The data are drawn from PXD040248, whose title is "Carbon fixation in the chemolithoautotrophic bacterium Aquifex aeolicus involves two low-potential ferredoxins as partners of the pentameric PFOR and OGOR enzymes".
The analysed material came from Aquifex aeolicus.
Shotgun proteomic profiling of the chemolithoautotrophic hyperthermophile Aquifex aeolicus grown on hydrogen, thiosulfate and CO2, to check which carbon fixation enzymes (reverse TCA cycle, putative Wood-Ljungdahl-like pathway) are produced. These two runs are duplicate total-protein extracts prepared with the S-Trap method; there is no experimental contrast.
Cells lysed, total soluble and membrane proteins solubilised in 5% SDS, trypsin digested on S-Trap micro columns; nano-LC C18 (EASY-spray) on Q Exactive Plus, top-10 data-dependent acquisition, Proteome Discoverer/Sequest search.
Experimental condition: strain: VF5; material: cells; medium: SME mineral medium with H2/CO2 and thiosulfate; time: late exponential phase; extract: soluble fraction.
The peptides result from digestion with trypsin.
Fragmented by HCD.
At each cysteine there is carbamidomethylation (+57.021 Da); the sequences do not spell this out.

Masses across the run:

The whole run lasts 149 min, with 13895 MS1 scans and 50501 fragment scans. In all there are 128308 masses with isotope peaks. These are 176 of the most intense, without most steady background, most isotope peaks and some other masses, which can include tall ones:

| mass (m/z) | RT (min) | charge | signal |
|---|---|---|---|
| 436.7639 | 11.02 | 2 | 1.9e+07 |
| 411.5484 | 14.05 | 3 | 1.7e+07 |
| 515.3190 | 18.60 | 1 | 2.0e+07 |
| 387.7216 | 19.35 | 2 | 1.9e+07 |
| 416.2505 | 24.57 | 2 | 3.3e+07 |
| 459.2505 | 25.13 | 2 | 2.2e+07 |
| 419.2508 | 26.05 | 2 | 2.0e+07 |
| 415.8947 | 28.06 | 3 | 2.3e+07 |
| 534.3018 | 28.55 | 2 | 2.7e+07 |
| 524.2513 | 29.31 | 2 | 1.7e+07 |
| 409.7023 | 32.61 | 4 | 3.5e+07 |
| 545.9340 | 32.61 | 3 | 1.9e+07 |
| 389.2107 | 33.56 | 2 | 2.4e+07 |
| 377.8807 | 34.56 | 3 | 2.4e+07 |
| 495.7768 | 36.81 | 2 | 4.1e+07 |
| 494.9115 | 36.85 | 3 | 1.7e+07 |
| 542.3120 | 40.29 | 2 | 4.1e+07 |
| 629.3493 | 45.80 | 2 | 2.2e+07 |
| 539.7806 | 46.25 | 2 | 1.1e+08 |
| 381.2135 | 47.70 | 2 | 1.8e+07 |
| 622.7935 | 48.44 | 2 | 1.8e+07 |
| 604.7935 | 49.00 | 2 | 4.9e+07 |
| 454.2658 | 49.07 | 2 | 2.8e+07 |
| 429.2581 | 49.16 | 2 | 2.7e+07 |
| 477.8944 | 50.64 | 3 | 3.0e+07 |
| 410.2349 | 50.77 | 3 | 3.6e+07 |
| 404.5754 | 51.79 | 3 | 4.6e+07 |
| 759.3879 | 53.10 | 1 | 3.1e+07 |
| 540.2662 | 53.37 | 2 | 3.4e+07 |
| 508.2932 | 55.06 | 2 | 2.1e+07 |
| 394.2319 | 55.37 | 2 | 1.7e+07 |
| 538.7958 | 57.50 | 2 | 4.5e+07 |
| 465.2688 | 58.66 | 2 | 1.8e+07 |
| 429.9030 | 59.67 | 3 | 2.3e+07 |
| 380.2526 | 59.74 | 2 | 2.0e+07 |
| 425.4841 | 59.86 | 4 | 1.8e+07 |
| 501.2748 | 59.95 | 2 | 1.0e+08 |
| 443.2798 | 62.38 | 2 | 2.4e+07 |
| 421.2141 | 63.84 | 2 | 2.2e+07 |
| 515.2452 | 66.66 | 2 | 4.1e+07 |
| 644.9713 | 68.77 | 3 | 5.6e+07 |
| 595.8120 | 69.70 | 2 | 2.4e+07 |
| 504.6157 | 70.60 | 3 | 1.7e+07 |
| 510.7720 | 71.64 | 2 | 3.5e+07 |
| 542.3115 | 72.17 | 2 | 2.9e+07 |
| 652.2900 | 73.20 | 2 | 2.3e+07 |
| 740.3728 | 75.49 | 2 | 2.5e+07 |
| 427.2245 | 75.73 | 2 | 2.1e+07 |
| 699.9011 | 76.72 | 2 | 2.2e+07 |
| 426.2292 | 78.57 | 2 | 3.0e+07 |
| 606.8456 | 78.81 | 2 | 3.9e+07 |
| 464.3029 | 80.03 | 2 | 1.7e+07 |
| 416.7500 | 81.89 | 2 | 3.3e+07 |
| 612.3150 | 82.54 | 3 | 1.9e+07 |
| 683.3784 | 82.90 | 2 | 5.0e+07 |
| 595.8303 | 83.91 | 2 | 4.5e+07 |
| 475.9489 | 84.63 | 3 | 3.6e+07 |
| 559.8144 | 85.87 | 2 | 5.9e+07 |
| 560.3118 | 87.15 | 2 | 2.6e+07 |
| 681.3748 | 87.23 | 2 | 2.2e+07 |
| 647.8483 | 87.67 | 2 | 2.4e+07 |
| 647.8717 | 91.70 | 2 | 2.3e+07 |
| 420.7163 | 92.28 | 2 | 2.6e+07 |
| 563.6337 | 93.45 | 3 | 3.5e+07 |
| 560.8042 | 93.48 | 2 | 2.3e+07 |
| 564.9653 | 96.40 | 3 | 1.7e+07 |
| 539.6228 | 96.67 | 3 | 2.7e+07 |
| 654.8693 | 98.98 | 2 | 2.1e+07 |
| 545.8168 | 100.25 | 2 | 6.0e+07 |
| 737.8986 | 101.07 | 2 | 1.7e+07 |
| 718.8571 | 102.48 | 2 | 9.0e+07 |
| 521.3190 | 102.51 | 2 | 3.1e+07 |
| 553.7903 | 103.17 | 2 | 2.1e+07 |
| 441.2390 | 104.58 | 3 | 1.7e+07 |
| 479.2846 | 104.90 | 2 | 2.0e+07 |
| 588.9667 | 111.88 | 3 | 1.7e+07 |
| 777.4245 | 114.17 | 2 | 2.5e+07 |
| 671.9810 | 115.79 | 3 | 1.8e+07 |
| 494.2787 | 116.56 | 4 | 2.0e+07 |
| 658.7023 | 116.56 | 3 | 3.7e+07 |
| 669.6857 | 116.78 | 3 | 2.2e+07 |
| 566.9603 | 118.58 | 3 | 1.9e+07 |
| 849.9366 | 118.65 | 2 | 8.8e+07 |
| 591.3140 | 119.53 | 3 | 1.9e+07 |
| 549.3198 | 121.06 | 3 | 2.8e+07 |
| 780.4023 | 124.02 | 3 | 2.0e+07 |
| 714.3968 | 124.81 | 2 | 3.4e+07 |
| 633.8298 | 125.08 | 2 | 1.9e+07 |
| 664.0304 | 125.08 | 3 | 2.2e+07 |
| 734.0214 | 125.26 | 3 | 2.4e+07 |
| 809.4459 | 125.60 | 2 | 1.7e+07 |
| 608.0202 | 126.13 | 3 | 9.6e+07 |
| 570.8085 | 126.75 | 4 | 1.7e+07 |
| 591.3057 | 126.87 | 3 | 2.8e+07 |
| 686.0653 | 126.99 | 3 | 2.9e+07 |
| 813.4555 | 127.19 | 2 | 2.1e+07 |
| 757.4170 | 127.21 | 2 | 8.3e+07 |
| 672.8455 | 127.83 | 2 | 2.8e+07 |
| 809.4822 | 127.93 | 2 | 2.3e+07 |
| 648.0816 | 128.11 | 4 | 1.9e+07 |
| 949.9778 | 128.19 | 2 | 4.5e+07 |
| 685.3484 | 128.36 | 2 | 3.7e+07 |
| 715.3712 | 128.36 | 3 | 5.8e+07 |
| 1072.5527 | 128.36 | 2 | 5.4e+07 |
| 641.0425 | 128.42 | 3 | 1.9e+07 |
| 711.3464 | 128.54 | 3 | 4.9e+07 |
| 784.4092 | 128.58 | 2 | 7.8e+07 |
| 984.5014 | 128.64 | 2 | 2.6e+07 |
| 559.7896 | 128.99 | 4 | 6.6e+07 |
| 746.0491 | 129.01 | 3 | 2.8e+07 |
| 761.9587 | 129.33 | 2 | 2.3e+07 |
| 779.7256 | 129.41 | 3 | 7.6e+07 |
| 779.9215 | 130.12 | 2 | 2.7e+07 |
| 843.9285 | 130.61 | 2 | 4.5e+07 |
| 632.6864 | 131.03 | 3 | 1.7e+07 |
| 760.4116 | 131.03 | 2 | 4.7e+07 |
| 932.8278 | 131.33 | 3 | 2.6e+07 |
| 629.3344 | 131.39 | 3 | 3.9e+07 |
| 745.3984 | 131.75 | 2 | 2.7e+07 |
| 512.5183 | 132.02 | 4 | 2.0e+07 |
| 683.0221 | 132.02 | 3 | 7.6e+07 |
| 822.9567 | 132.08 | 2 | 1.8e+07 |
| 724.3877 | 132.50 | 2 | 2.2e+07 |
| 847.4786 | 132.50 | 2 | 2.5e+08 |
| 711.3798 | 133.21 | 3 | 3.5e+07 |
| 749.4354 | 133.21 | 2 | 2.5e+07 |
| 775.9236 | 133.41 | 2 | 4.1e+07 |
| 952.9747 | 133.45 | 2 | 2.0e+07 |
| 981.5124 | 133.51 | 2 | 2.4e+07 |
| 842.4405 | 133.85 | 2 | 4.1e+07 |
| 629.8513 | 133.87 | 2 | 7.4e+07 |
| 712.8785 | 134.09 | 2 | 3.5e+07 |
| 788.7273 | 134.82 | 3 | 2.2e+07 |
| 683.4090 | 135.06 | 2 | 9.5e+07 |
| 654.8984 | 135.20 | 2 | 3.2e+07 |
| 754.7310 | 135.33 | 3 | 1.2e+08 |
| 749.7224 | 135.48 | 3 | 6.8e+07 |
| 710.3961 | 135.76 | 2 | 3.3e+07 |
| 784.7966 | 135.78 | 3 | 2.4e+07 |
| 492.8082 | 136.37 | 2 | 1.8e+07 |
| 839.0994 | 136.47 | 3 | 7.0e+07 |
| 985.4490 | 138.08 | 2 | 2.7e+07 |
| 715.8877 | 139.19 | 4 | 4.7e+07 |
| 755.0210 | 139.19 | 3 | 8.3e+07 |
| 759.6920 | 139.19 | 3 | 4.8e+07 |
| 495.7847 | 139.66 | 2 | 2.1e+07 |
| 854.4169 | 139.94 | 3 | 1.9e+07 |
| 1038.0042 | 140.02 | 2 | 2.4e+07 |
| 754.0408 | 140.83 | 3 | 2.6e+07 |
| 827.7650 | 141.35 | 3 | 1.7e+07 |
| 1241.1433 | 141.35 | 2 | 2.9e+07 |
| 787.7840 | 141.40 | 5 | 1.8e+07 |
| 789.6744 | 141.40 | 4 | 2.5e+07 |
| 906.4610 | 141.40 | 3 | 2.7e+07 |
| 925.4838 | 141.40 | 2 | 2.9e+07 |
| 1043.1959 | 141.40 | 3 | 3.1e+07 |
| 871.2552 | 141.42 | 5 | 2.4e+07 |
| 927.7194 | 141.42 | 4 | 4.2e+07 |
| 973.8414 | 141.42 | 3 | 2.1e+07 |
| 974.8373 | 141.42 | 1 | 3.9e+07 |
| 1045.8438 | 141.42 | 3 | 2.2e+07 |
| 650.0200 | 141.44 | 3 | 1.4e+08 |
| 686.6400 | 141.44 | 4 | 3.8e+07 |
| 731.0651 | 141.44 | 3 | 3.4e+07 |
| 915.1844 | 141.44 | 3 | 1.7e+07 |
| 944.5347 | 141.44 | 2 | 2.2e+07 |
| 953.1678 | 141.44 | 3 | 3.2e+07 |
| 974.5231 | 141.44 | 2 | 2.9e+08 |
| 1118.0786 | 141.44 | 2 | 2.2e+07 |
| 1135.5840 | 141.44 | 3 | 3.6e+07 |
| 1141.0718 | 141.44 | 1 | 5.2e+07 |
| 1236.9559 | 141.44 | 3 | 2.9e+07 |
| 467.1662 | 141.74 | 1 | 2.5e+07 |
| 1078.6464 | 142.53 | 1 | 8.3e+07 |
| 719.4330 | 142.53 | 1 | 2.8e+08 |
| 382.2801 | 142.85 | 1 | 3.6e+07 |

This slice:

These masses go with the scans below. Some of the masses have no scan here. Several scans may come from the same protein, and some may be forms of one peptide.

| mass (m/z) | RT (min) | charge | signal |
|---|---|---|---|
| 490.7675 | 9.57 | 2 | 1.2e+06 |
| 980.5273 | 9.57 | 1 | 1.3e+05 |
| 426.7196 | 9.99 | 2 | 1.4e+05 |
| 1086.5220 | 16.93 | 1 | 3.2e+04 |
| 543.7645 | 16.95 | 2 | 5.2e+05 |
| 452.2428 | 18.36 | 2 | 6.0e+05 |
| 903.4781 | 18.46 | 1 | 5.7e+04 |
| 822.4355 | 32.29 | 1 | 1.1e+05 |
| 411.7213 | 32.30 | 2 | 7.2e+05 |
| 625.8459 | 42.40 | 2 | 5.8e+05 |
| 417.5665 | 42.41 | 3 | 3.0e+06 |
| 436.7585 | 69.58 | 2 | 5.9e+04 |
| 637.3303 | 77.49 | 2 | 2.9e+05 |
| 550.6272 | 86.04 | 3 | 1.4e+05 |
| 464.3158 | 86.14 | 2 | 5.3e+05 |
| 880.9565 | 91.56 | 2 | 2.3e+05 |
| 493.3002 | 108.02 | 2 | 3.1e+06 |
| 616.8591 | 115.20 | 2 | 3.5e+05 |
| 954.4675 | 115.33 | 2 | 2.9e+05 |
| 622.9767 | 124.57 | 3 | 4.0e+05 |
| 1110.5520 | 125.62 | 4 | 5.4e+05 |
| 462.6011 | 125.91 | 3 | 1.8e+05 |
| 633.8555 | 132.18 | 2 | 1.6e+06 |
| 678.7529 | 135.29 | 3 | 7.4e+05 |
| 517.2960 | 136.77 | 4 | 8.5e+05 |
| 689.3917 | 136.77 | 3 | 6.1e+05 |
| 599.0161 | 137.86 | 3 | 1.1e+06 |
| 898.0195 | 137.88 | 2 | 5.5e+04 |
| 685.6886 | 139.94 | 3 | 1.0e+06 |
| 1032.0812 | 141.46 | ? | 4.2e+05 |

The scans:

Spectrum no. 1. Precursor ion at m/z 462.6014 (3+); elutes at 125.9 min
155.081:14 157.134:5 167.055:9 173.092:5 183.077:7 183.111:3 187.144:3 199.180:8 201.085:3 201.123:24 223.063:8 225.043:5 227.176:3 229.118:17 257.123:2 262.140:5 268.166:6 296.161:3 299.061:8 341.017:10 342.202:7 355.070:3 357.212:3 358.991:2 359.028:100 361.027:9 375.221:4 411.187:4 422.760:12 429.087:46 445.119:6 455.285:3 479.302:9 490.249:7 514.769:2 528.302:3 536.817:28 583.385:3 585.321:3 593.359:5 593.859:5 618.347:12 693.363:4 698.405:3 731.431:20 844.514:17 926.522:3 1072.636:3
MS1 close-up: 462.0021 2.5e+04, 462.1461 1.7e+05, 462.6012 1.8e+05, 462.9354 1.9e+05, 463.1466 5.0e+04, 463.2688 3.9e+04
Best match: EAIDIILKDIDK
Confidence in the match: confident
Also possible: none
From: Adenylosuccinate lyase (purB, O66856)
Fragment assignments: 262.140 y2; 375.221 y3; 490.249 y4; 618.347 y5; 731.431 y6; 844.514 y7; 422.760 y7^2; 479.302 y8^2; 1072.636 y9; 536.817 y9^2; 593.359 y10^2; 201.085 b2; 357.212 y3-H2O; 528.302 y9-NH3^2; 183.077 b2-H2O; 296.161 b3-H2O; 411.187 b4-H2O; 173.092 a2; 342.202 internal-IDI; 455.285 internal-IDII; 593.859 y10^2+i

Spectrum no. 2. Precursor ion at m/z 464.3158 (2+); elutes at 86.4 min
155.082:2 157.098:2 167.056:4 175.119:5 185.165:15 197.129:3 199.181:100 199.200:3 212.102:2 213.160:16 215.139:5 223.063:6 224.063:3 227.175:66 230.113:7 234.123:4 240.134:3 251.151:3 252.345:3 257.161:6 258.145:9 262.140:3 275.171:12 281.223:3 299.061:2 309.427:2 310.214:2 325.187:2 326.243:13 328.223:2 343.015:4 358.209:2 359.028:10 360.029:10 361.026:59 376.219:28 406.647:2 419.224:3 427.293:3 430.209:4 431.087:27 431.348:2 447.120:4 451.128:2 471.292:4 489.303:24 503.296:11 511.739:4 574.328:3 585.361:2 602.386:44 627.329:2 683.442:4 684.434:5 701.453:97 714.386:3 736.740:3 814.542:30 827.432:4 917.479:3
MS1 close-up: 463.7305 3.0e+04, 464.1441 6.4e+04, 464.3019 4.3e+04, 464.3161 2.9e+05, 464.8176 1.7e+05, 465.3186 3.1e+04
Best match: ILVLLTQK
Confidence in the match: confident
Also possible: none
From: Adenylosuccinate lyase (purB, O66856)
Fragment assignments: 275.171 y2; 376.219 y3; 489.303 y4; 602.386 y5; 701.453 y6; 814.542 y7; 227.175 b2; 326.243 b3; 257.161 y2-H2O; 258.145 y2-NH3; 358.209 y3-H2O; 471.292 y4-H2O; 585.361 y5-NH3; 683.442 y6-H2O; 684.434 y6-NH3; 199.181 a2; 185.165 internal-LV-CO; 197.129 internal-LT-H2O; 212.102 internal-TQ-H2O; 213.160 internal-LV; 215.139 internal-LT; 230.113 internal-TQ; 310.214 internal-LLT-H2O; 328.223 internal-LLT; 427.293 internal-VLLT

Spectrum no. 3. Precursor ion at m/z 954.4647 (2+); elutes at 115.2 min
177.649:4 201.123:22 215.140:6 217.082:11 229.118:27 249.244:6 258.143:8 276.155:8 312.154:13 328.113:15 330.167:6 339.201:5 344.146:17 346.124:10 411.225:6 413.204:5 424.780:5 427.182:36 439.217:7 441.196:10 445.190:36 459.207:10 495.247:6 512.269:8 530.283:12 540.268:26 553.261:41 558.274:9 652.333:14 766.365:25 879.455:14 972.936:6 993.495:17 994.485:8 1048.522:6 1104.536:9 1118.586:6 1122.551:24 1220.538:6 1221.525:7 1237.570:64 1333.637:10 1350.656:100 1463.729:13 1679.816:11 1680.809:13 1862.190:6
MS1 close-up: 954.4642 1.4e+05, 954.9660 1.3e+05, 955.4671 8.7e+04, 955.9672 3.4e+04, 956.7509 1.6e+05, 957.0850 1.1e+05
Best match: VEDTILDENLNVNYEK
Confidence in the match: confident
Also possible: none
From: Uncharacterized protein aq_928 (aq_928, O67071)
Fragment assignments: 276.155 y2; 439.217 y3; 553.261 y4; 652.333 y5; 766.365 y6; 879.455 y7; 993.495 y8; 1122.551 y9; 1237.570 y10; 1350.656 y11; 1463.729 y12; 1679.816 y14; 229.118 b2; 344.146 b3; 445.190 b4; 558.274 b5; 258.143 y2-H2O; 1104.536 y9-H2O; 1220.538 y10-NH3; 1333.637 y11-NH3; 427.182 b4-H2O; 540.268 b5-H2O; 201.123 a2; 530.283 a5; 215.140 internal-TI; 217.082 internal-DT; 312.154 internal-DTI-H2O; 328.113 internal-EDT-H2O; 330.167 internal-DTI; 346.124 internal-EDT; 459.207 internal-EDTI; 1680.809 y14+i

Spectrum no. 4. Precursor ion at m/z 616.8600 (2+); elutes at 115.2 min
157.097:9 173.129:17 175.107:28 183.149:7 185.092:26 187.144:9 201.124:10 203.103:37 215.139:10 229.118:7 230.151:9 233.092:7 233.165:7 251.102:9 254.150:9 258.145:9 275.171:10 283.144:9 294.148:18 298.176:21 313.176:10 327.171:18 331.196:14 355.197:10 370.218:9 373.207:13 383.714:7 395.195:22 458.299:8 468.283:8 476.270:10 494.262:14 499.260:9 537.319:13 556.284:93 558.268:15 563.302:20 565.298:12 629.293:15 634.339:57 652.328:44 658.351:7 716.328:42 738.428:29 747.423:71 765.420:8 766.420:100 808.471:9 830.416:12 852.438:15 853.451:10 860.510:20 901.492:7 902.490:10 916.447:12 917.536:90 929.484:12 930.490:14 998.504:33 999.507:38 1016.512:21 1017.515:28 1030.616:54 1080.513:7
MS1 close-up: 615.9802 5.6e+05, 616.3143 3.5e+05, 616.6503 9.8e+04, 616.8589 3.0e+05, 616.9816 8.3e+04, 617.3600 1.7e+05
Best match: TTLGLIASSLEK
Confidence in the match: confident
Also possible: none
From: Adenylosuccinate lyase (purB, O66856)
Fragment assignments: 476.270 y4; 563.302 y5; 634.339 y6; 747.423 y7; 860.510 y8; 917.536 y9; 1030.616 y10; 203.103 b2; 373.207 b4; 258.145 y2-H2O; 185.092 b2-H2O; 298.176 b3-H2O; 355.197 b4-H2O; 468.283 b5-H2O; 175.107 a2

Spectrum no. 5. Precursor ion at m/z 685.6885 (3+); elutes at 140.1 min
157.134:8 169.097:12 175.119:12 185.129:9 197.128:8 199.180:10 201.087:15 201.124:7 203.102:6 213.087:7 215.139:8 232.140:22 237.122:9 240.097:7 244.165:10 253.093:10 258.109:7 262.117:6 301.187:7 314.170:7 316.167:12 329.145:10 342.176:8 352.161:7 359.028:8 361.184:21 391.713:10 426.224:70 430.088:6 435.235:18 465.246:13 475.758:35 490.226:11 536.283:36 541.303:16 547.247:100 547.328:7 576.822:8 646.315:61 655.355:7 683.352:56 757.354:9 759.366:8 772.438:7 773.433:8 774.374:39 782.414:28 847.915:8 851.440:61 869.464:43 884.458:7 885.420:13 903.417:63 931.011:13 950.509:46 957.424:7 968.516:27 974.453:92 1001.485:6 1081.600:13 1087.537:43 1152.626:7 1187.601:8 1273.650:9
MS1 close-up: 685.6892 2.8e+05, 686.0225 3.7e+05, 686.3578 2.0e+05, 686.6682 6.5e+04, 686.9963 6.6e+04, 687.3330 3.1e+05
Best match: HDVLAFVSVIAEQVGEEGR
Confidence in the match: confident
Also possible: none
From: Adenylosuccinate lyase (purB, O66856)
Fragment assignments: 175.119 y1; 232.140 y2; 361.184 y3; 490.226 y4; 547.247 y5; 646.315 y6; 774.374 y7; 903.417 y8; 974.453 y9; 1087.537 y10; 1273.650 y12; 253.093 b2; 352.161 b3; 465.246 b4; 536.283 b5; 683.352 b6; 342.176 b6^2; 782.414 b7; 391.713 b7^2; 435.235 b8^2; 968.516 b9; 1081.600 b10; 541.303 b10^2; 576.822 b11^2; 757.354 y7-NH3; 957.424 y9-NH3; 851.440 b8-H2O; 426.224 b8-H2O^2; 950.509 b9-H2O; 475.758 b9-H2O^2; 655.355 a6; 157.134 internal-LA-CO; 185.129 internal-LA; 201.087 internal-AE; 240.097 internal-EQ-H2O; 258.109 internal-EQ; 314.170 internal-IAE; 329.145 internal-AEQ

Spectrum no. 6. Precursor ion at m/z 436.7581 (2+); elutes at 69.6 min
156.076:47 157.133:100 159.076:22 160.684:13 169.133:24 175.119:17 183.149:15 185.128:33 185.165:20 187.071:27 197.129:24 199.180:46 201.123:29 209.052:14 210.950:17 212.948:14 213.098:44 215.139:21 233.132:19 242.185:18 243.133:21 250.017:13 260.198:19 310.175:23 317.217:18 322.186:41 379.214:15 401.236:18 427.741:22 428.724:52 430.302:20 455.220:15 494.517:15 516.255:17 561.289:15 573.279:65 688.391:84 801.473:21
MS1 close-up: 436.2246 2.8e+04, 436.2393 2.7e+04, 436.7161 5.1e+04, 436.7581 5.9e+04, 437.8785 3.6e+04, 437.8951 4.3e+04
Best match: ALEELGLK
Confidence in the match: leaning
Also possible: none
From: Adenylosuccinate lyase (purB, O66856), if the peptide is right
Fragment assignments: 260.198 y2; 317.217 y3; 430.302 y4; 688.391 y6; 801.473 y7; 401.236 y7^2; 185.128 b2; 242.185 y2-H2O; 157.133 a2

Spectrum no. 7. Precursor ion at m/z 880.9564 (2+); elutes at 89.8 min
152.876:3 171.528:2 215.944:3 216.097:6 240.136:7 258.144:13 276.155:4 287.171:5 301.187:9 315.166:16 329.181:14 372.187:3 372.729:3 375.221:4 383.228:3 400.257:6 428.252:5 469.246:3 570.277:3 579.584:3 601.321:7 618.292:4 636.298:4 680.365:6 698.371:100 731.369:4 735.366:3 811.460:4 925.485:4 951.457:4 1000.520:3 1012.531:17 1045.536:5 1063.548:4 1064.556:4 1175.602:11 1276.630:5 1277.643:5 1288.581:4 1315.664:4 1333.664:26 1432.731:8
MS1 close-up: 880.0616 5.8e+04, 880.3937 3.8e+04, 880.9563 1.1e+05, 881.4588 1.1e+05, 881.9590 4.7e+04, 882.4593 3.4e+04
Best match: ISGAVGTYSNIPPEVEK
Confidence in the match: confident
Also possible: none
From: Adenylosuccinate lyase (purB, O66856)
Fragment assignments: 276.155 y2; 375.221 y3; 601.321 y5; 698.371 y6; 811.460 y7; 925.485 y8; 1012.531 y9; 1175.602 y10; 1276.630 y11; 1333.664 y12; 1432.731 y13; 258.144 b3; 329.181 b4; 428.252 b5; 1063.548 b11; 680.365 y6-H2O; 1315.664 y12-H2O; 240.136 b3-H2O; 731.369 b8-H2O; 1045.536 b11-H2O; 301.187 a4; 400.257 a5; 216.097 internal-SGA; 315.166 internal-SNI; 1064.556 b11+i; 1277.643 y11+i

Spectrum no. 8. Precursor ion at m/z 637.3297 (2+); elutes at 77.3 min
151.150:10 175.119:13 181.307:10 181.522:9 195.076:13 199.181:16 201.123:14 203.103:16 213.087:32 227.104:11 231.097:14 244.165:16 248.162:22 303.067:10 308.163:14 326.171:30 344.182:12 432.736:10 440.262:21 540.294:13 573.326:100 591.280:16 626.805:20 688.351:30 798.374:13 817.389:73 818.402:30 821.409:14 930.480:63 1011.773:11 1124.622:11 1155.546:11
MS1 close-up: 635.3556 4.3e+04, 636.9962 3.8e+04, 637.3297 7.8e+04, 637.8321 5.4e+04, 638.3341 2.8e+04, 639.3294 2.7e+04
Best match: ETLLEDPEVTK
Confidence in the match: confident
Also possible: none
From: Adenylosuccinate lyase (purB, O66856)
Fragment assignments: 248.162 y2; 573.326 y5; 688.351 y6; 817.389 y7; 930.480 y8; 231.097 b2; 344.182 b3; 798.374 b7; 213.087 b2-H2O; 326.171 b3-H2O; 203.103 a2; 201.123 internal-VT; 227.104 internal-PE

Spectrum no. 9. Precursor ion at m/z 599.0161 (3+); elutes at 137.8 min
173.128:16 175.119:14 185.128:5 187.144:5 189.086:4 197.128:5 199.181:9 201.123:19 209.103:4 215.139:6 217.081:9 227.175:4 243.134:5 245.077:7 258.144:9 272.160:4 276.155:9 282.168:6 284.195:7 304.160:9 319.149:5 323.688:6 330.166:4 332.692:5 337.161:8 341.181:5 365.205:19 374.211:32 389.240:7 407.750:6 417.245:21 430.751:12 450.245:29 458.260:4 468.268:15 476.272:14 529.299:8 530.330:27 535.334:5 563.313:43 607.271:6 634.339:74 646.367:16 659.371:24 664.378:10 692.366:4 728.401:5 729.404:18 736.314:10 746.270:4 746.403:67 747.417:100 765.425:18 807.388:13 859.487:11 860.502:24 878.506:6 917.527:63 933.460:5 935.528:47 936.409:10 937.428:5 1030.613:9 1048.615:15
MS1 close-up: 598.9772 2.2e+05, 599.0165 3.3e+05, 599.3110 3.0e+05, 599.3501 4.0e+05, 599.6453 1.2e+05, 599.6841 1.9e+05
Against scan 4, the neutral mass is about 562.32 Da heavier. Shared peaks include scan 4's y4, y6, y7, y8, y9 and y10. Shifted by that mass: that scan's b2 to 765.425 (b7 here), b4 to 935.528 (b9 here).
Best match: HAQLLTTLGLIASSLEK
Confidence in the match: confident
Also possible: none
From: Adenylosuccinate lyase (purB, O66856)
Fragment assignments: 276.155 y2; 389.240 y3; 476.272 y4; 634.339 y6; 747.417 y7; 374.211 y7^2; 860.502 y8; 917.527 y9; 1030.613 y10; 209.103 b2; 337.161 b3; 450.245 b4; 282.168 b5^2; 664.378 b6; 332.692 b6^2; 765.425 b7; 878.506 b8; 935.528 b9; 468.268 b9^2; 1048.615 b10; 258.144 y2-H2O; 458.260 y4-H2O; 319.149 b3-H2O; 646.367 b6-H2O; 323.688 b6-H2O^2; 173.128 internal-SL-CO; 185.128 internal-IA; 187.144 internal-LT-CO; 197.128 internal-LT-H2O; 199.181 internal-LL-CO; 201.123 internal-SL; 215.139 internal-LT; 227.175 internal-LL; 243.134 internal-LE; 272.160 internal-TLG; 284.195 internal-LGL; 330.166 internal-SLE

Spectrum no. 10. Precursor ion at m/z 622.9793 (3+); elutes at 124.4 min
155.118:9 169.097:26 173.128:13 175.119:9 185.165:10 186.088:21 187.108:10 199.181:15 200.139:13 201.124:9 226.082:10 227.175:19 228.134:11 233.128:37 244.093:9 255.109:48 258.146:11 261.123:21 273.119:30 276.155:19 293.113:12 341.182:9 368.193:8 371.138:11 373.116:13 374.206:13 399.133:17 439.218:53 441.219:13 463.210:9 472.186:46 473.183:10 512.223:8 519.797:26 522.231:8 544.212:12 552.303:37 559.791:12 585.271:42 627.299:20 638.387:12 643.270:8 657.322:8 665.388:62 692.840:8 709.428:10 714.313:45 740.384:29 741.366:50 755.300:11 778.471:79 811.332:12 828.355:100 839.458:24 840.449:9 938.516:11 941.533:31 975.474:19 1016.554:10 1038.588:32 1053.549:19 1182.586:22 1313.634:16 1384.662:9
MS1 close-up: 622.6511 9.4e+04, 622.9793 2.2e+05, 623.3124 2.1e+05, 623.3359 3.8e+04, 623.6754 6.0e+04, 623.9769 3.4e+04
Best match: ANSIPAMEDVVLWHER
Confidence in the match: confident
Also possible: none
From: Adenylosuccinate lyase (purB, O66856)
Fragment assignments: 175.119 y1; 441.219 y3; 627.299 y4; 740.384 y5; 839.458 y6; 938.516 y7; 1053.549 y8; 1182.586 y9; 1313.634 y10; 657.322 y10^2; 1384.662 y11; 692.840 y11^2; 741.366 y12^2; 186.088 b2; 273.119 b3; 255.109 b3-H2O; 368.193 b4-H2O

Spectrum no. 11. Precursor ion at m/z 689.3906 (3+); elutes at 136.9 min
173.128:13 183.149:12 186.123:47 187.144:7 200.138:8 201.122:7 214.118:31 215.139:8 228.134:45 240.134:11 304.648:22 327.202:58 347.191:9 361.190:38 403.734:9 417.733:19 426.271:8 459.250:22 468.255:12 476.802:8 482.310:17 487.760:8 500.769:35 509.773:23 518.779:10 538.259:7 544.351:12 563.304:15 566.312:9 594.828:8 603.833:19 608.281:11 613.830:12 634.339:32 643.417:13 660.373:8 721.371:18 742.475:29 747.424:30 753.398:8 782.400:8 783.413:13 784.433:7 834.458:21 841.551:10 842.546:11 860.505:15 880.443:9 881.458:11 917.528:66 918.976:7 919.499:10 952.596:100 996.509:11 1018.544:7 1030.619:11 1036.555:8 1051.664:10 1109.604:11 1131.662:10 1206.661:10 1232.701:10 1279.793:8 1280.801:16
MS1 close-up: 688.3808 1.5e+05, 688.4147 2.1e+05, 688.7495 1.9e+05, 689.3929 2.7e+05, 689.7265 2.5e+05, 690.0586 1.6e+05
Against scan 9, the neutral mass is about 271.12 Da heavier. Recurring here: that scan's y6, y7, y8, y9 and y10. Moved by the same mass, divided by the ion's charge: scan 9's b4 to 721.371 (b6 here), b5^2 to 417.733 (b7^2 here), b6^2 to 468.255 (b8^2 here), b7 to 1036.555 (b9 here), b9 to 1206.661 (b11 here).
Best match: DRHAQLLTTLGLIASSLEK
Confidence in the match: confident
Also possible: none
From: Adenylosuccinate lyase (purB, O66856)
Fragment assignments: 563.304 y5; 634.339 y6; 747.424 y7; 860.505 y8; 917.528 y9; 1030.619 y10; 1131.662 y11; 1232.701 y12; 304.648 b5^2; 721.371 b6; 361.190 b6^2; 834.458 b7; 417.733 b7^2; 468.255 b8^2; 1036.555 b9; 518.779 b9^2; 1206.661 b11; 603.833 b11^2; 660.373 b12^2; 1018.544 b9-H2O; 509.773 b9-H2O^2; 566.312 b10-H2O^2; 594.828 b11-H2O^2; 173.128 internal-SL-CO; 187.144 internal-LT-CO; 201.122 internal-SL; 215.139 internal-LT; 426.271 internal-AQLL

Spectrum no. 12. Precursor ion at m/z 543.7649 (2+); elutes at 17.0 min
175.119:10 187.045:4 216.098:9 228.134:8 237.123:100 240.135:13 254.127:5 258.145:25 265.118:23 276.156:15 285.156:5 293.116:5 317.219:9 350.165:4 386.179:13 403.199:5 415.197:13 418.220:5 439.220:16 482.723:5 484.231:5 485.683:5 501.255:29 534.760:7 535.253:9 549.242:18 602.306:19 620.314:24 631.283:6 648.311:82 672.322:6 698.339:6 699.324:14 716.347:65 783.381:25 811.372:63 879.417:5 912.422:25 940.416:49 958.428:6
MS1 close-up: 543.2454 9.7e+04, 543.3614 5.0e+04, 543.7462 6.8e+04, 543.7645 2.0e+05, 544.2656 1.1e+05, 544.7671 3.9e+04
Best match: NRDYVYEK
Confidence in the match: confident
Also possible: none
From: Adenylosuccinate lyase (purB, O66856)
Fragment assignments: 276.156 y2; 439.220 y3; 386.179 b3; 549.242 b4; 648.311 b5; 811.372 b6; 940.416 b7; 258.145 y2-H2O; 254.127 b2-NH3; 631.283 b5-NH3; 620.314 a5; 783.381 a6; 912.422 a7; 534.760 precursor-H2O^2; 535.253 precursor-NH3^2; 265.118 internal-YE-CO; 293.116 internal-YE

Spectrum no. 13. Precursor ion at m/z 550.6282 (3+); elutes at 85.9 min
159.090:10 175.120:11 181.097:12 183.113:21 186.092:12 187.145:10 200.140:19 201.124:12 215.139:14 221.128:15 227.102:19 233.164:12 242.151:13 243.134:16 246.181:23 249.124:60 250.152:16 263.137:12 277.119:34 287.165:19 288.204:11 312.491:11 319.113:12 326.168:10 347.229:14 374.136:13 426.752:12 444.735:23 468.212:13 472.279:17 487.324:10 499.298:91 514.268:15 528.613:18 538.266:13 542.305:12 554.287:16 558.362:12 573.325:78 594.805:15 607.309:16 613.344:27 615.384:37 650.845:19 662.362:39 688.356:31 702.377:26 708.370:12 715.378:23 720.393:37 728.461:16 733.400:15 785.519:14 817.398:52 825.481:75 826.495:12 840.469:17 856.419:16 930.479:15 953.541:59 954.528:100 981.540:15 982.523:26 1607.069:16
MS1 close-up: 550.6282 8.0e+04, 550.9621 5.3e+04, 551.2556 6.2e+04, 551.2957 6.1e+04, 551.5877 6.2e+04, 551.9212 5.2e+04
Compared with scan 8, this peptide measures about 376.22 Da heavier. The peaks in common include that scan's y5, y6, y7 and y8. Shifted by that mass: that scan's b2 to 607.309 (b5 here), b3 to 720.393 (b6 here).
Best match: TFKETLLEDPEVTK
Confidence in the match: fairly confident
Also possible: none
From: Adenylosuccinate lyase (purB, O66856)
Fragment assignments: 347.229 y3; 573.325 y5; 287.165 y5^2; 688.356 y6; 817.398 y7; 930.479 y8; 249.124 b2; 607.309 b5; 720.393 b6; 702.377 b6-H2O; 221.128 a2; 472.279 internal-KETL

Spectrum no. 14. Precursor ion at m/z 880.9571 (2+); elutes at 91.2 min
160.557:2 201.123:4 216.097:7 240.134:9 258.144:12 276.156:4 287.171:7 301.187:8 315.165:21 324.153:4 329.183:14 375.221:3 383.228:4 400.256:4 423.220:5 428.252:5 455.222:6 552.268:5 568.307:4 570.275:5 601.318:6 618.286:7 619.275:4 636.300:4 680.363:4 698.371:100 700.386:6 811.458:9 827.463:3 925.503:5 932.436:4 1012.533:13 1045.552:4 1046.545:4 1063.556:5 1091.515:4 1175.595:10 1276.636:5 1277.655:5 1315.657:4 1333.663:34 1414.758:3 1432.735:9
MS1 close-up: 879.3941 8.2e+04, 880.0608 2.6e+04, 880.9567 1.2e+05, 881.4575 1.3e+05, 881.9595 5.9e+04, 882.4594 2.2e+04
The same precursor as scan 7. Shared peaks include that scan's y6, y7, y8, y9, y10, y11, y12 and y13.
Best match: ISGAVGTYSNIPPEVEK
Confidence in the match: confident
Also possible: none
From: Adenylosuccinate lyase (purB, O66856)
Fragment assignments: 276.156 y2; 375.221 y3; 601.318 y5; 698.371 y6; 811.458 y7; 925.503 y8; 1012.533 y9; 1175.595 y10; 1276.636 y11; 1333.663 y12; 1432.735 y13; 201.123 b2; 258.144 b3; 329.183 b4; 428.252 b5; 1063.556 b11; 680.363 y6-H2O; 1315.657 y12-H2O; 240.134 b3-H2O; 568.307 b7-H2O; 932.436 b10-H2O; 301.187 a4; 400.256 a5; 216.097 internal-SGA; 315.165 internal-SNI; 324.153 internal-PPE; 552.268 internal-PPEVE

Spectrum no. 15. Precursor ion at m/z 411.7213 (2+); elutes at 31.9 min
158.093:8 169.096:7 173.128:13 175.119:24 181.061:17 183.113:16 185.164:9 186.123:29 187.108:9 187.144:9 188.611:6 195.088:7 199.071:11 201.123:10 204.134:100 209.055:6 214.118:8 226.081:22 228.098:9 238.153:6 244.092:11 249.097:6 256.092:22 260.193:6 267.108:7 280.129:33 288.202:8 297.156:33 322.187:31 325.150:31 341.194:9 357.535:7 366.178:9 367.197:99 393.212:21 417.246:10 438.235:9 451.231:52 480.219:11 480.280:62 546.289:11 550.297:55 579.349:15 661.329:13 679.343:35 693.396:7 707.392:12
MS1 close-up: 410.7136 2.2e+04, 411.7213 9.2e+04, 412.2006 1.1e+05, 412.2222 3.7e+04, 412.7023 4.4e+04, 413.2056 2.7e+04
Best match: ENVLYGK
Confidence in the match: confident
Also possible: none
From: Adenylosuccinate lyase (purB, O66856)
Fragment assignments: 204.134 y2; 367.197 y3; 480.280 y4; 579.349 y5; 693.396 y6; 244.092 b2; 186.123 y2-H2O; 187.108 y2-NH3; 226.081 b2-H2O; 325.150 b3-H2O; 438.235 b4-H2O

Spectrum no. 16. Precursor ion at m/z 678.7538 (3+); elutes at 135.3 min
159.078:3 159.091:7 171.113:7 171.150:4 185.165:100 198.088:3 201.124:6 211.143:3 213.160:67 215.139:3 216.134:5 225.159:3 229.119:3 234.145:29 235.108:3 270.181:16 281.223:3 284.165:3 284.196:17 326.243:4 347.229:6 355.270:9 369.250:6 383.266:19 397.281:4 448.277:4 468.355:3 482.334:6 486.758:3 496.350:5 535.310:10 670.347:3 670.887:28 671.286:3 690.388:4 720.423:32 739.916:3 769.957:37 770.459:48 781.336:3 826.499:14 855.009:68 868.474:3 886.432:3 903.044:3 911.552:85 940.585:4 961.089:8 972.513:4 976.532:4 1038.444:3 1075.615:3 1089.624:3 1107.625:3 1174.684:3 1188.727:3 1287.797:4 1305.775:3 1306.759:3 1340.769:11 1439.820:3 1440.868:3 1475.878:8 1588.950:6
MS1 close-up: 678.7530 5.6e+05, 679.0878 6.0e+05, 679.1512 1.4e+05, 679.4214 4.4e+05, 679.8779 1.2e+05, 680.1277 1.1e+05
Best match: LVLGLVVPRPIGWVSTISK
Confidence in the match: confident
Also possible: none
From: Uncharacterized protein aq_928 (aq_928, O67071)
Fragment assignments: 234.145 y2; 347.229 y3; 448.277 y4; 535.310 y5; 1340.769 y12; 670.887 y12^2; 720.423 y13^2; 769.957 y14^2; 826.499 y15^2; 855.009 y16^2; 911.552 y17^2; 961.089 y18^2; 213.160 b2; 326.243 b3; 383.266 b4; 496.350 b5; 216.134 y2-H2O; 903.044 y17-NH3^2; 185.165 a2; 355.270 a4; 468.355 a5; 171.113 internal-LG; 201.124 internal-IS; 211.143 internal-PI; 215.139 internal-TI; 270.181 internal-VLG; 284.196 internal-LGL; 369.250 internal-GLVV; 159.091 imm(W); 770.459 y14^2+i

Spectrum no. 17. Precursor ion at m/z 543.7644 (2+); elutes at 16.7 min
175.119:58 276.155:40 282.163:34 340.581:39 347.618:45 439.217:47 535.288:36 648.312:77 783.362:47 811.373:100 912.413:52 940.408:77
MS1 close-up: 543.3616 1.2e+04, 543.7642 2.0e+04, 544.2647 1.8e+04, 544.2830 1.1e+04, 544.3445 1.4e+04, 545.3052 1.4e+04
Same precursor as scan 12 and at about the same time. Shared peaks include that scan's b5, b6, b7, y2 and y3.
Best match: NRDYVYEK
Confidence in the match: fairly confident
Also possible: none
From: Adenylosuccinate lyase (purB, O66856)
Fragment assignments: 276.155 y2; 439.217 y3; 648.312 b5; 811.373 b6; 940.408 b7

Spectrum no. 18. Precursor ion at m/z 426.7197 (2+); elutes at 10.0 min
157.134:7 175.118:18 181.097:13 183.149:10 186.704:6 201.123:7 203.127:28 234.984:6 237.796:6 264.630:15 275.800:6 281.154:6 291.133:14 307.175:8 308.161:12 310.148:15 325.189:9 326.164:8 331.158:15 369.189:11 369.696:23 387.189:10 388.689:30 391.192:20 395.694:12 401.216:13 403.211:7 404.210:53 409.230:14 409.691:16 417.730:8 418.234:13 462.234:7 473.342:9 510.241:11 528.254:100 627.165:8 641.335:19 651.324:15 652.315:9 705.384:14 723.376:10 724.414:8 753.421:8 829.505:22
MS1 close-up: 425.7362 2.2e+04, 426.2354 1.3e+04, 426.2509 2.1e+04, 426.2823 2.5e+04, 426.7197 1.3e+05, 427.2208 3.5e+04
Best match: NPIHSER
Confidence in the match: confident
Also possible: none
From: Adenylosuccinate lyase (purB, O66856)
Fragment assignments: 175.118 y1; 391.192 y3; 528.254 y4; 264.630 y4^2; 641.335 y5; 369.696 y6^2; 325.189 b3; 510.241 y4-H2O; 307.175 b3-H2O; 308.161 b3-NH3

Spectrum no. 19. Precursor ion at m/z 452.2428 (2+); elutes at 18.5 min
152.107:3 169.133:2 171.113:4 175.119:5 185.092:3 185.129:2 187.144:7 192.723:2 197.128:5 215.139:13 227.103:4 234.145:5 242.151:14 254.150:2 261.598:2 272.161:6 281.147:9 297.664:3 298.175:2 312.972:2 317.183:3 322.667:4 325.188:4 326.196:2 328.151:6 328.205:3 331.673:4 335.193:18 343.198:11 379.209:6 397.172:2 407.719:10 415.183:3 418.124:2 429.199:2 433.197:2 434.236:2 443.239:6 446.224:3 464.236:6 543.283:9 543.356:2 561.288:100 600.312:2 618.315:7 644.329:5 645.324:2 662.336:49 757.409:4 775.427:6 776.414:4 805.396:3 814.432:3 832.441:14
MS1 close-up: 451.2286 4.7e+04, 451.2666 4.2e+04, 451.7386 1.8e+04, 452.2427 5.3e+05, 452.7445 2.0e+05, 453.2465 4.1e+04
Best match: AGLTPETSK
Confidence in the match: confident
Also possible: none
From: Uncharacterized protein aq_928 (aq_928, O67071)
Fragment assignments: 234.145 y2; 335.193 y3; 464.236 y4; 561.288 y5; 281.147 y5^2; 662.336 y6; 331.673 y6^2; 775.427 y7; 832.441 y8; 242.151 b3; 343.198 b4; 317.183 y3-H2O; 446.224 y4-H2O; 543.283 y5-H2O; 644.329 y6-H2O; 322.667 y6-H2O^2; 757.409 y7-H2O; 379.209 y7-H2O^2; 814.432 y8-H2O; 407.719 y8-H2O^2; 325.188 b4-H2O; 443.239 precursor-H2O^2; 171.113 internal-GL; 187.144 internal-LT-CO; 197.128 internal-LT-H2O; 215.139 internal-LT; 227.103 internal-PE; 254.150 internal-GLT-H2O; 272.161 internal-GLT; 328.151 internal-TPE; 415.183 internal-PETS; 429.199 internal-TPET

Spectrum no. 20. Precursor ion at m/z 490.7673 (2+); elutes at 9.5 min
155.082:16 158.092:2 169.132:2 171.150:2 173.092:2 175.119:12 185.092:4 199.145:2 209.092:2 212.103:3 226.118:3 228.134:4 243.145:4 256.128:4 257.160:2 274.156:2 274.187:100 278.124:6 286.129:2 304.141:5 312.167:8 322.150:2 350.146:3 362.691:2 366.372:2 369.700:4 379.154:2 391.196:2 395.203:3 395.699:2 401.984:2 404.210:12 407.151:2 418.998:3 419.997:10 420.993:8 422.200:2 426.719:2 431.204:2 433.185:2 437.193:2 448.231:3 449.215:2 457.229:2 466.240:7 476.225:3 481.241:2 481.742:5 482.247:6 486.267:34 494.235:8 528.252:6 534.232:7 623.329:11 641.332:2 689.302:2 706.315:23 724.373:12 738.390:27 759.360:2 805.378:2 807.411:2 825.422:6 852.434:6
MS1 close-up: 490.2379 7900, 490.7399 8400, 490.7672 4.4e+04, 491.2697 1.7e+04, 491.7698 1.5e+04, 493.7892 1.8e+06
Compared with scan 18, the neutral mass is about 128.10 Da heavier. Recurring here: that scan's y1, y3, y4, y5 and y6^2.
Best match: KNPIHSER
Confidence in the match: confident
Also possible: none
From: Adenylosuccinate lyase (purB, O66856)
Fragment assignments: 175.119 y1; 391.196 y3; 528.252 y4; 641.332 y5; 738.390 y6; 369.700 y6^2; 852.434 y7; 426.719 y7^2; 243.145 b2; 158.092 y1-NH3; 623.329 y5-H2O; 312.167 y5-H2O^2; 226.118 b2-NH3; 395.203 b7-NH3^2

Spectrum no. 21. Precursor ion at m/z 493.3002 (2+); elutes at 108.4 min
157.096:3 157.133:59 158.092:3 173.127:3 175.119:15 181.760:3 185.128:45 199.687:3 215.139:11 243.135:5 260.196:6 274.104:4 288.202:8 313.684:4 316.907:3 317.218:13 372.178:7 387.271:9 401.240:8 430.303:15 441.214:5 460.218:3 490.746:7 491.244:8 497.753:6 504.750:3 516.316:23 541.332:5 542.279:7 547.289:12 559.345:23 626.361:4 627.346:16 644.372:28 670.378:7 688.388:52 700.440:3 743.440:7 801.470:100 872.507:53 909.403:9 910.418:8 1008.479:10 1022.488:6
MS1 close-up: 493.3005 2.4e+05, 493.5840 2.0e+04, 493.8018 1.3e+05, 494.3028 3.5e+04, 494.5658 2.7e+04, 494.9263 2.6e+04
Best match: LALEELGLK
Confidence in the match: confident
Also possible: none
From: Adenylosuccinate lyase (purB, O66856)
Fragment assignments: 260.196 y2; 317.218 y3; 430.303 y4; 559.345 y5; 688.388 y6; 801.470 y7; 401.240 y7^2; 872.507 y8; 185.128 b2; 541.332 y5-H2O; 670.378 y6-H2O; 157.133 a2; 215.139 internal-LE-CO; 243.135 internal-LE; 372.178 internal-LEE

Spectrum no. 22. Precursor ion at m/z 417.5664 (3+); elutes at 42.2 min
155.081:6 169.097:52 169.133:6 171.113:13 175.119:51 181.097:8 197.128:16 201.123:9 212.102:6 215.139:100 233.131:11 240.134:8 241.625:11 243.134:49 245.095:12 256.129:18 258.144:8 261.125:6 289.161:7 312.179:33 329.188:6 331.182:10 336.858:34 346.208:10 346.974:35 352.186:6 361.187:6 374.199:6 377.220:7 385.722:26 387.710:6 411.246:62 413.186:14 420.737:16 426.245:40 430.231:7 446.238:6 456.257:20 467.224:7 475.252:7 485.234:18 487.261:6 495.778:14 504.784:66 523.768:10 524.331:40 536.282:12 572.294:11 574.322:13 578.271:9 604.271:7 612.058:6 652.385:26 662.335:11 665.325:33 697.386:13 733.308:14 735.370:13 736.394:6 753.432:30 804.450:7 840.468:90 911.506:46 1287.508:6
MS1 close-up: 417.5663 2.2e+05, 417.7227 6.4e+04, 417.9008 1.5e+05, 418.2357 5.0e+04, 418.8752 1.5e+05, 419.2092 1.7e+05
Best match: IEPASTQIVHR
Confidence in the match: confident
Also possible: none
From: Adenylosuccinate lyase (purB, O66856)
Fragment assignments: 175.119 y1; 312.179 y2; 411.246 y3; 524.331 y4; 652.385 y5; 753.432 y6; 377.220 y6^2; 840.468 y7; 420.737 y7^2; 911.506 y8; 456.257 y8^2; 504.784 y9^2; 336.858 y9^3; 243.134 b2; 495.778 y9-H2O^2; 215.139 a2; 169.097 internal-PA; 256.129 internal-PAS; 430.231 internal-STQI; 485.234 internal-PASTQ

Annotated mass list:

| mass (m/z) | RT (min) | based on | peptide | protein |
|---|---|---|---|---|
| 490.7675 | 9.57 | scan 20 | KNPIHSER | purB |
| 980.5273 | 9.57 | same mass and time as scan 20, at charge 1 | KNPIHSER | purB |
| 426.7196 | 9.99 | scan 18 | NPIHSER | purB |
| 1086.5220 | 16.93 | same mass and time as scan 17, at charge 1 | NRDYVYEK | purB |
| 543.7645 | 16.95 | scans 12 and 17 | NRDYVYEK | purB |
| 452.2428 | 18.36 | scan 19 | AGLTPETSK | aq_928 |
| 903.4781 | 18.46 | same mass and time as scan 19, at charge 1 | AGLTPETSK | aq_928 |
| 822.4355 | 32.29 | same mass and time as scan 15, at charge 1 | ENVLYGK | purB |
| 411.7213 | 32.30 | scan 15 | ENVLYGK | purB |
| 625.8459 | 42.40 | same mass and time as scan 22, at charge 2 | IEPASTQIVHR | purB |
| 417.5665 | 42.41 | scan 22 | IEPASTQIVHR | purB |
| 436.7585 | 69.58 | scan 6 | ALEELGLK (uncertain) | purB, if the peptide is right |
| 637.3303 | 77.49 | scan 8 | ETLLEDPEVTK | purB |
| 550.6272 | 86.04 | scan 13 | TFKETLLEDPEVTK | purB |
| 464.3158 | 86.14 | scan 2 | ILVLLTQK | purB |
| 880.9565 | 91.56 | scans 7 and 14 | ISGAVGTYSNIPPEVEK | purB |
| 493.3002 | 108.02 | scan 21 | LALEELGLK | purB |
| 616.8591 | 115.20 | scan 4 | TTLGLIASSLEK | purB |
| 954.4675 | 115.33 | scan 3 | VEDTILDENLNVNYEK | aq_928 |
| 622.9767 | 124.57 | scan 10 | ANSIPAMEDVVLWHER | purB |
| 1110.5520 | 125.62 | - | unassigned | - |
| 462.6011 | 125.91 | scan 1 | EAIDIILKDIDK | purB |
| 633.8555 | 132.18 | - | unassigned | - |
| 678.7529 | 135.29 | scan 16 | LVLGLVVPRPIGWVSTISK | aq_928 |
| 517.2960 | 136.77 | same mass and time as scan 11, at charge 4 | DRHAQLLTTLGLIASSLEK | purB |
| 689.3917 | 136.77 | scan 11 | DRHAQLLTTLGLIASSLEK | purB |
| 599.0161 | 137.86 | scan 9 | HAQLLTTLGLIASSLEK | purB |
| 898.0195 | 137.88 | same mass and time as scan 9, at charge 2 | HAQLLTTLGLIASSLEK | purB |
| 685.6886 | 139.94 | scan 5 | HDVLAFVSVIAEQVGEEGR | purB |
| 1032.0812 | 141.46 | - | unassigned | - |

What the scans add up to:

- Scans 1, 2, 4, 5, 7, 8, 9, 10, 11, 12, 13, 14, 15, 17, 18, 20, 21 and 22: 16 peptides of Adenylosuccinate lyase (purB, O66856). These scans cover residues 71-89, 111-122, 176-238, 272-279, 289-304, 360-367, 391-404 and 423-430 of its 437 residues. Scan 6 may belong here too.
- Scans 3, 16 and 19: 3 peptides of Uncharacterized protein aq_928 (aq_928, O67071). These scans cover residues 16-34, 111-119 and 158-173 of its 196 residues.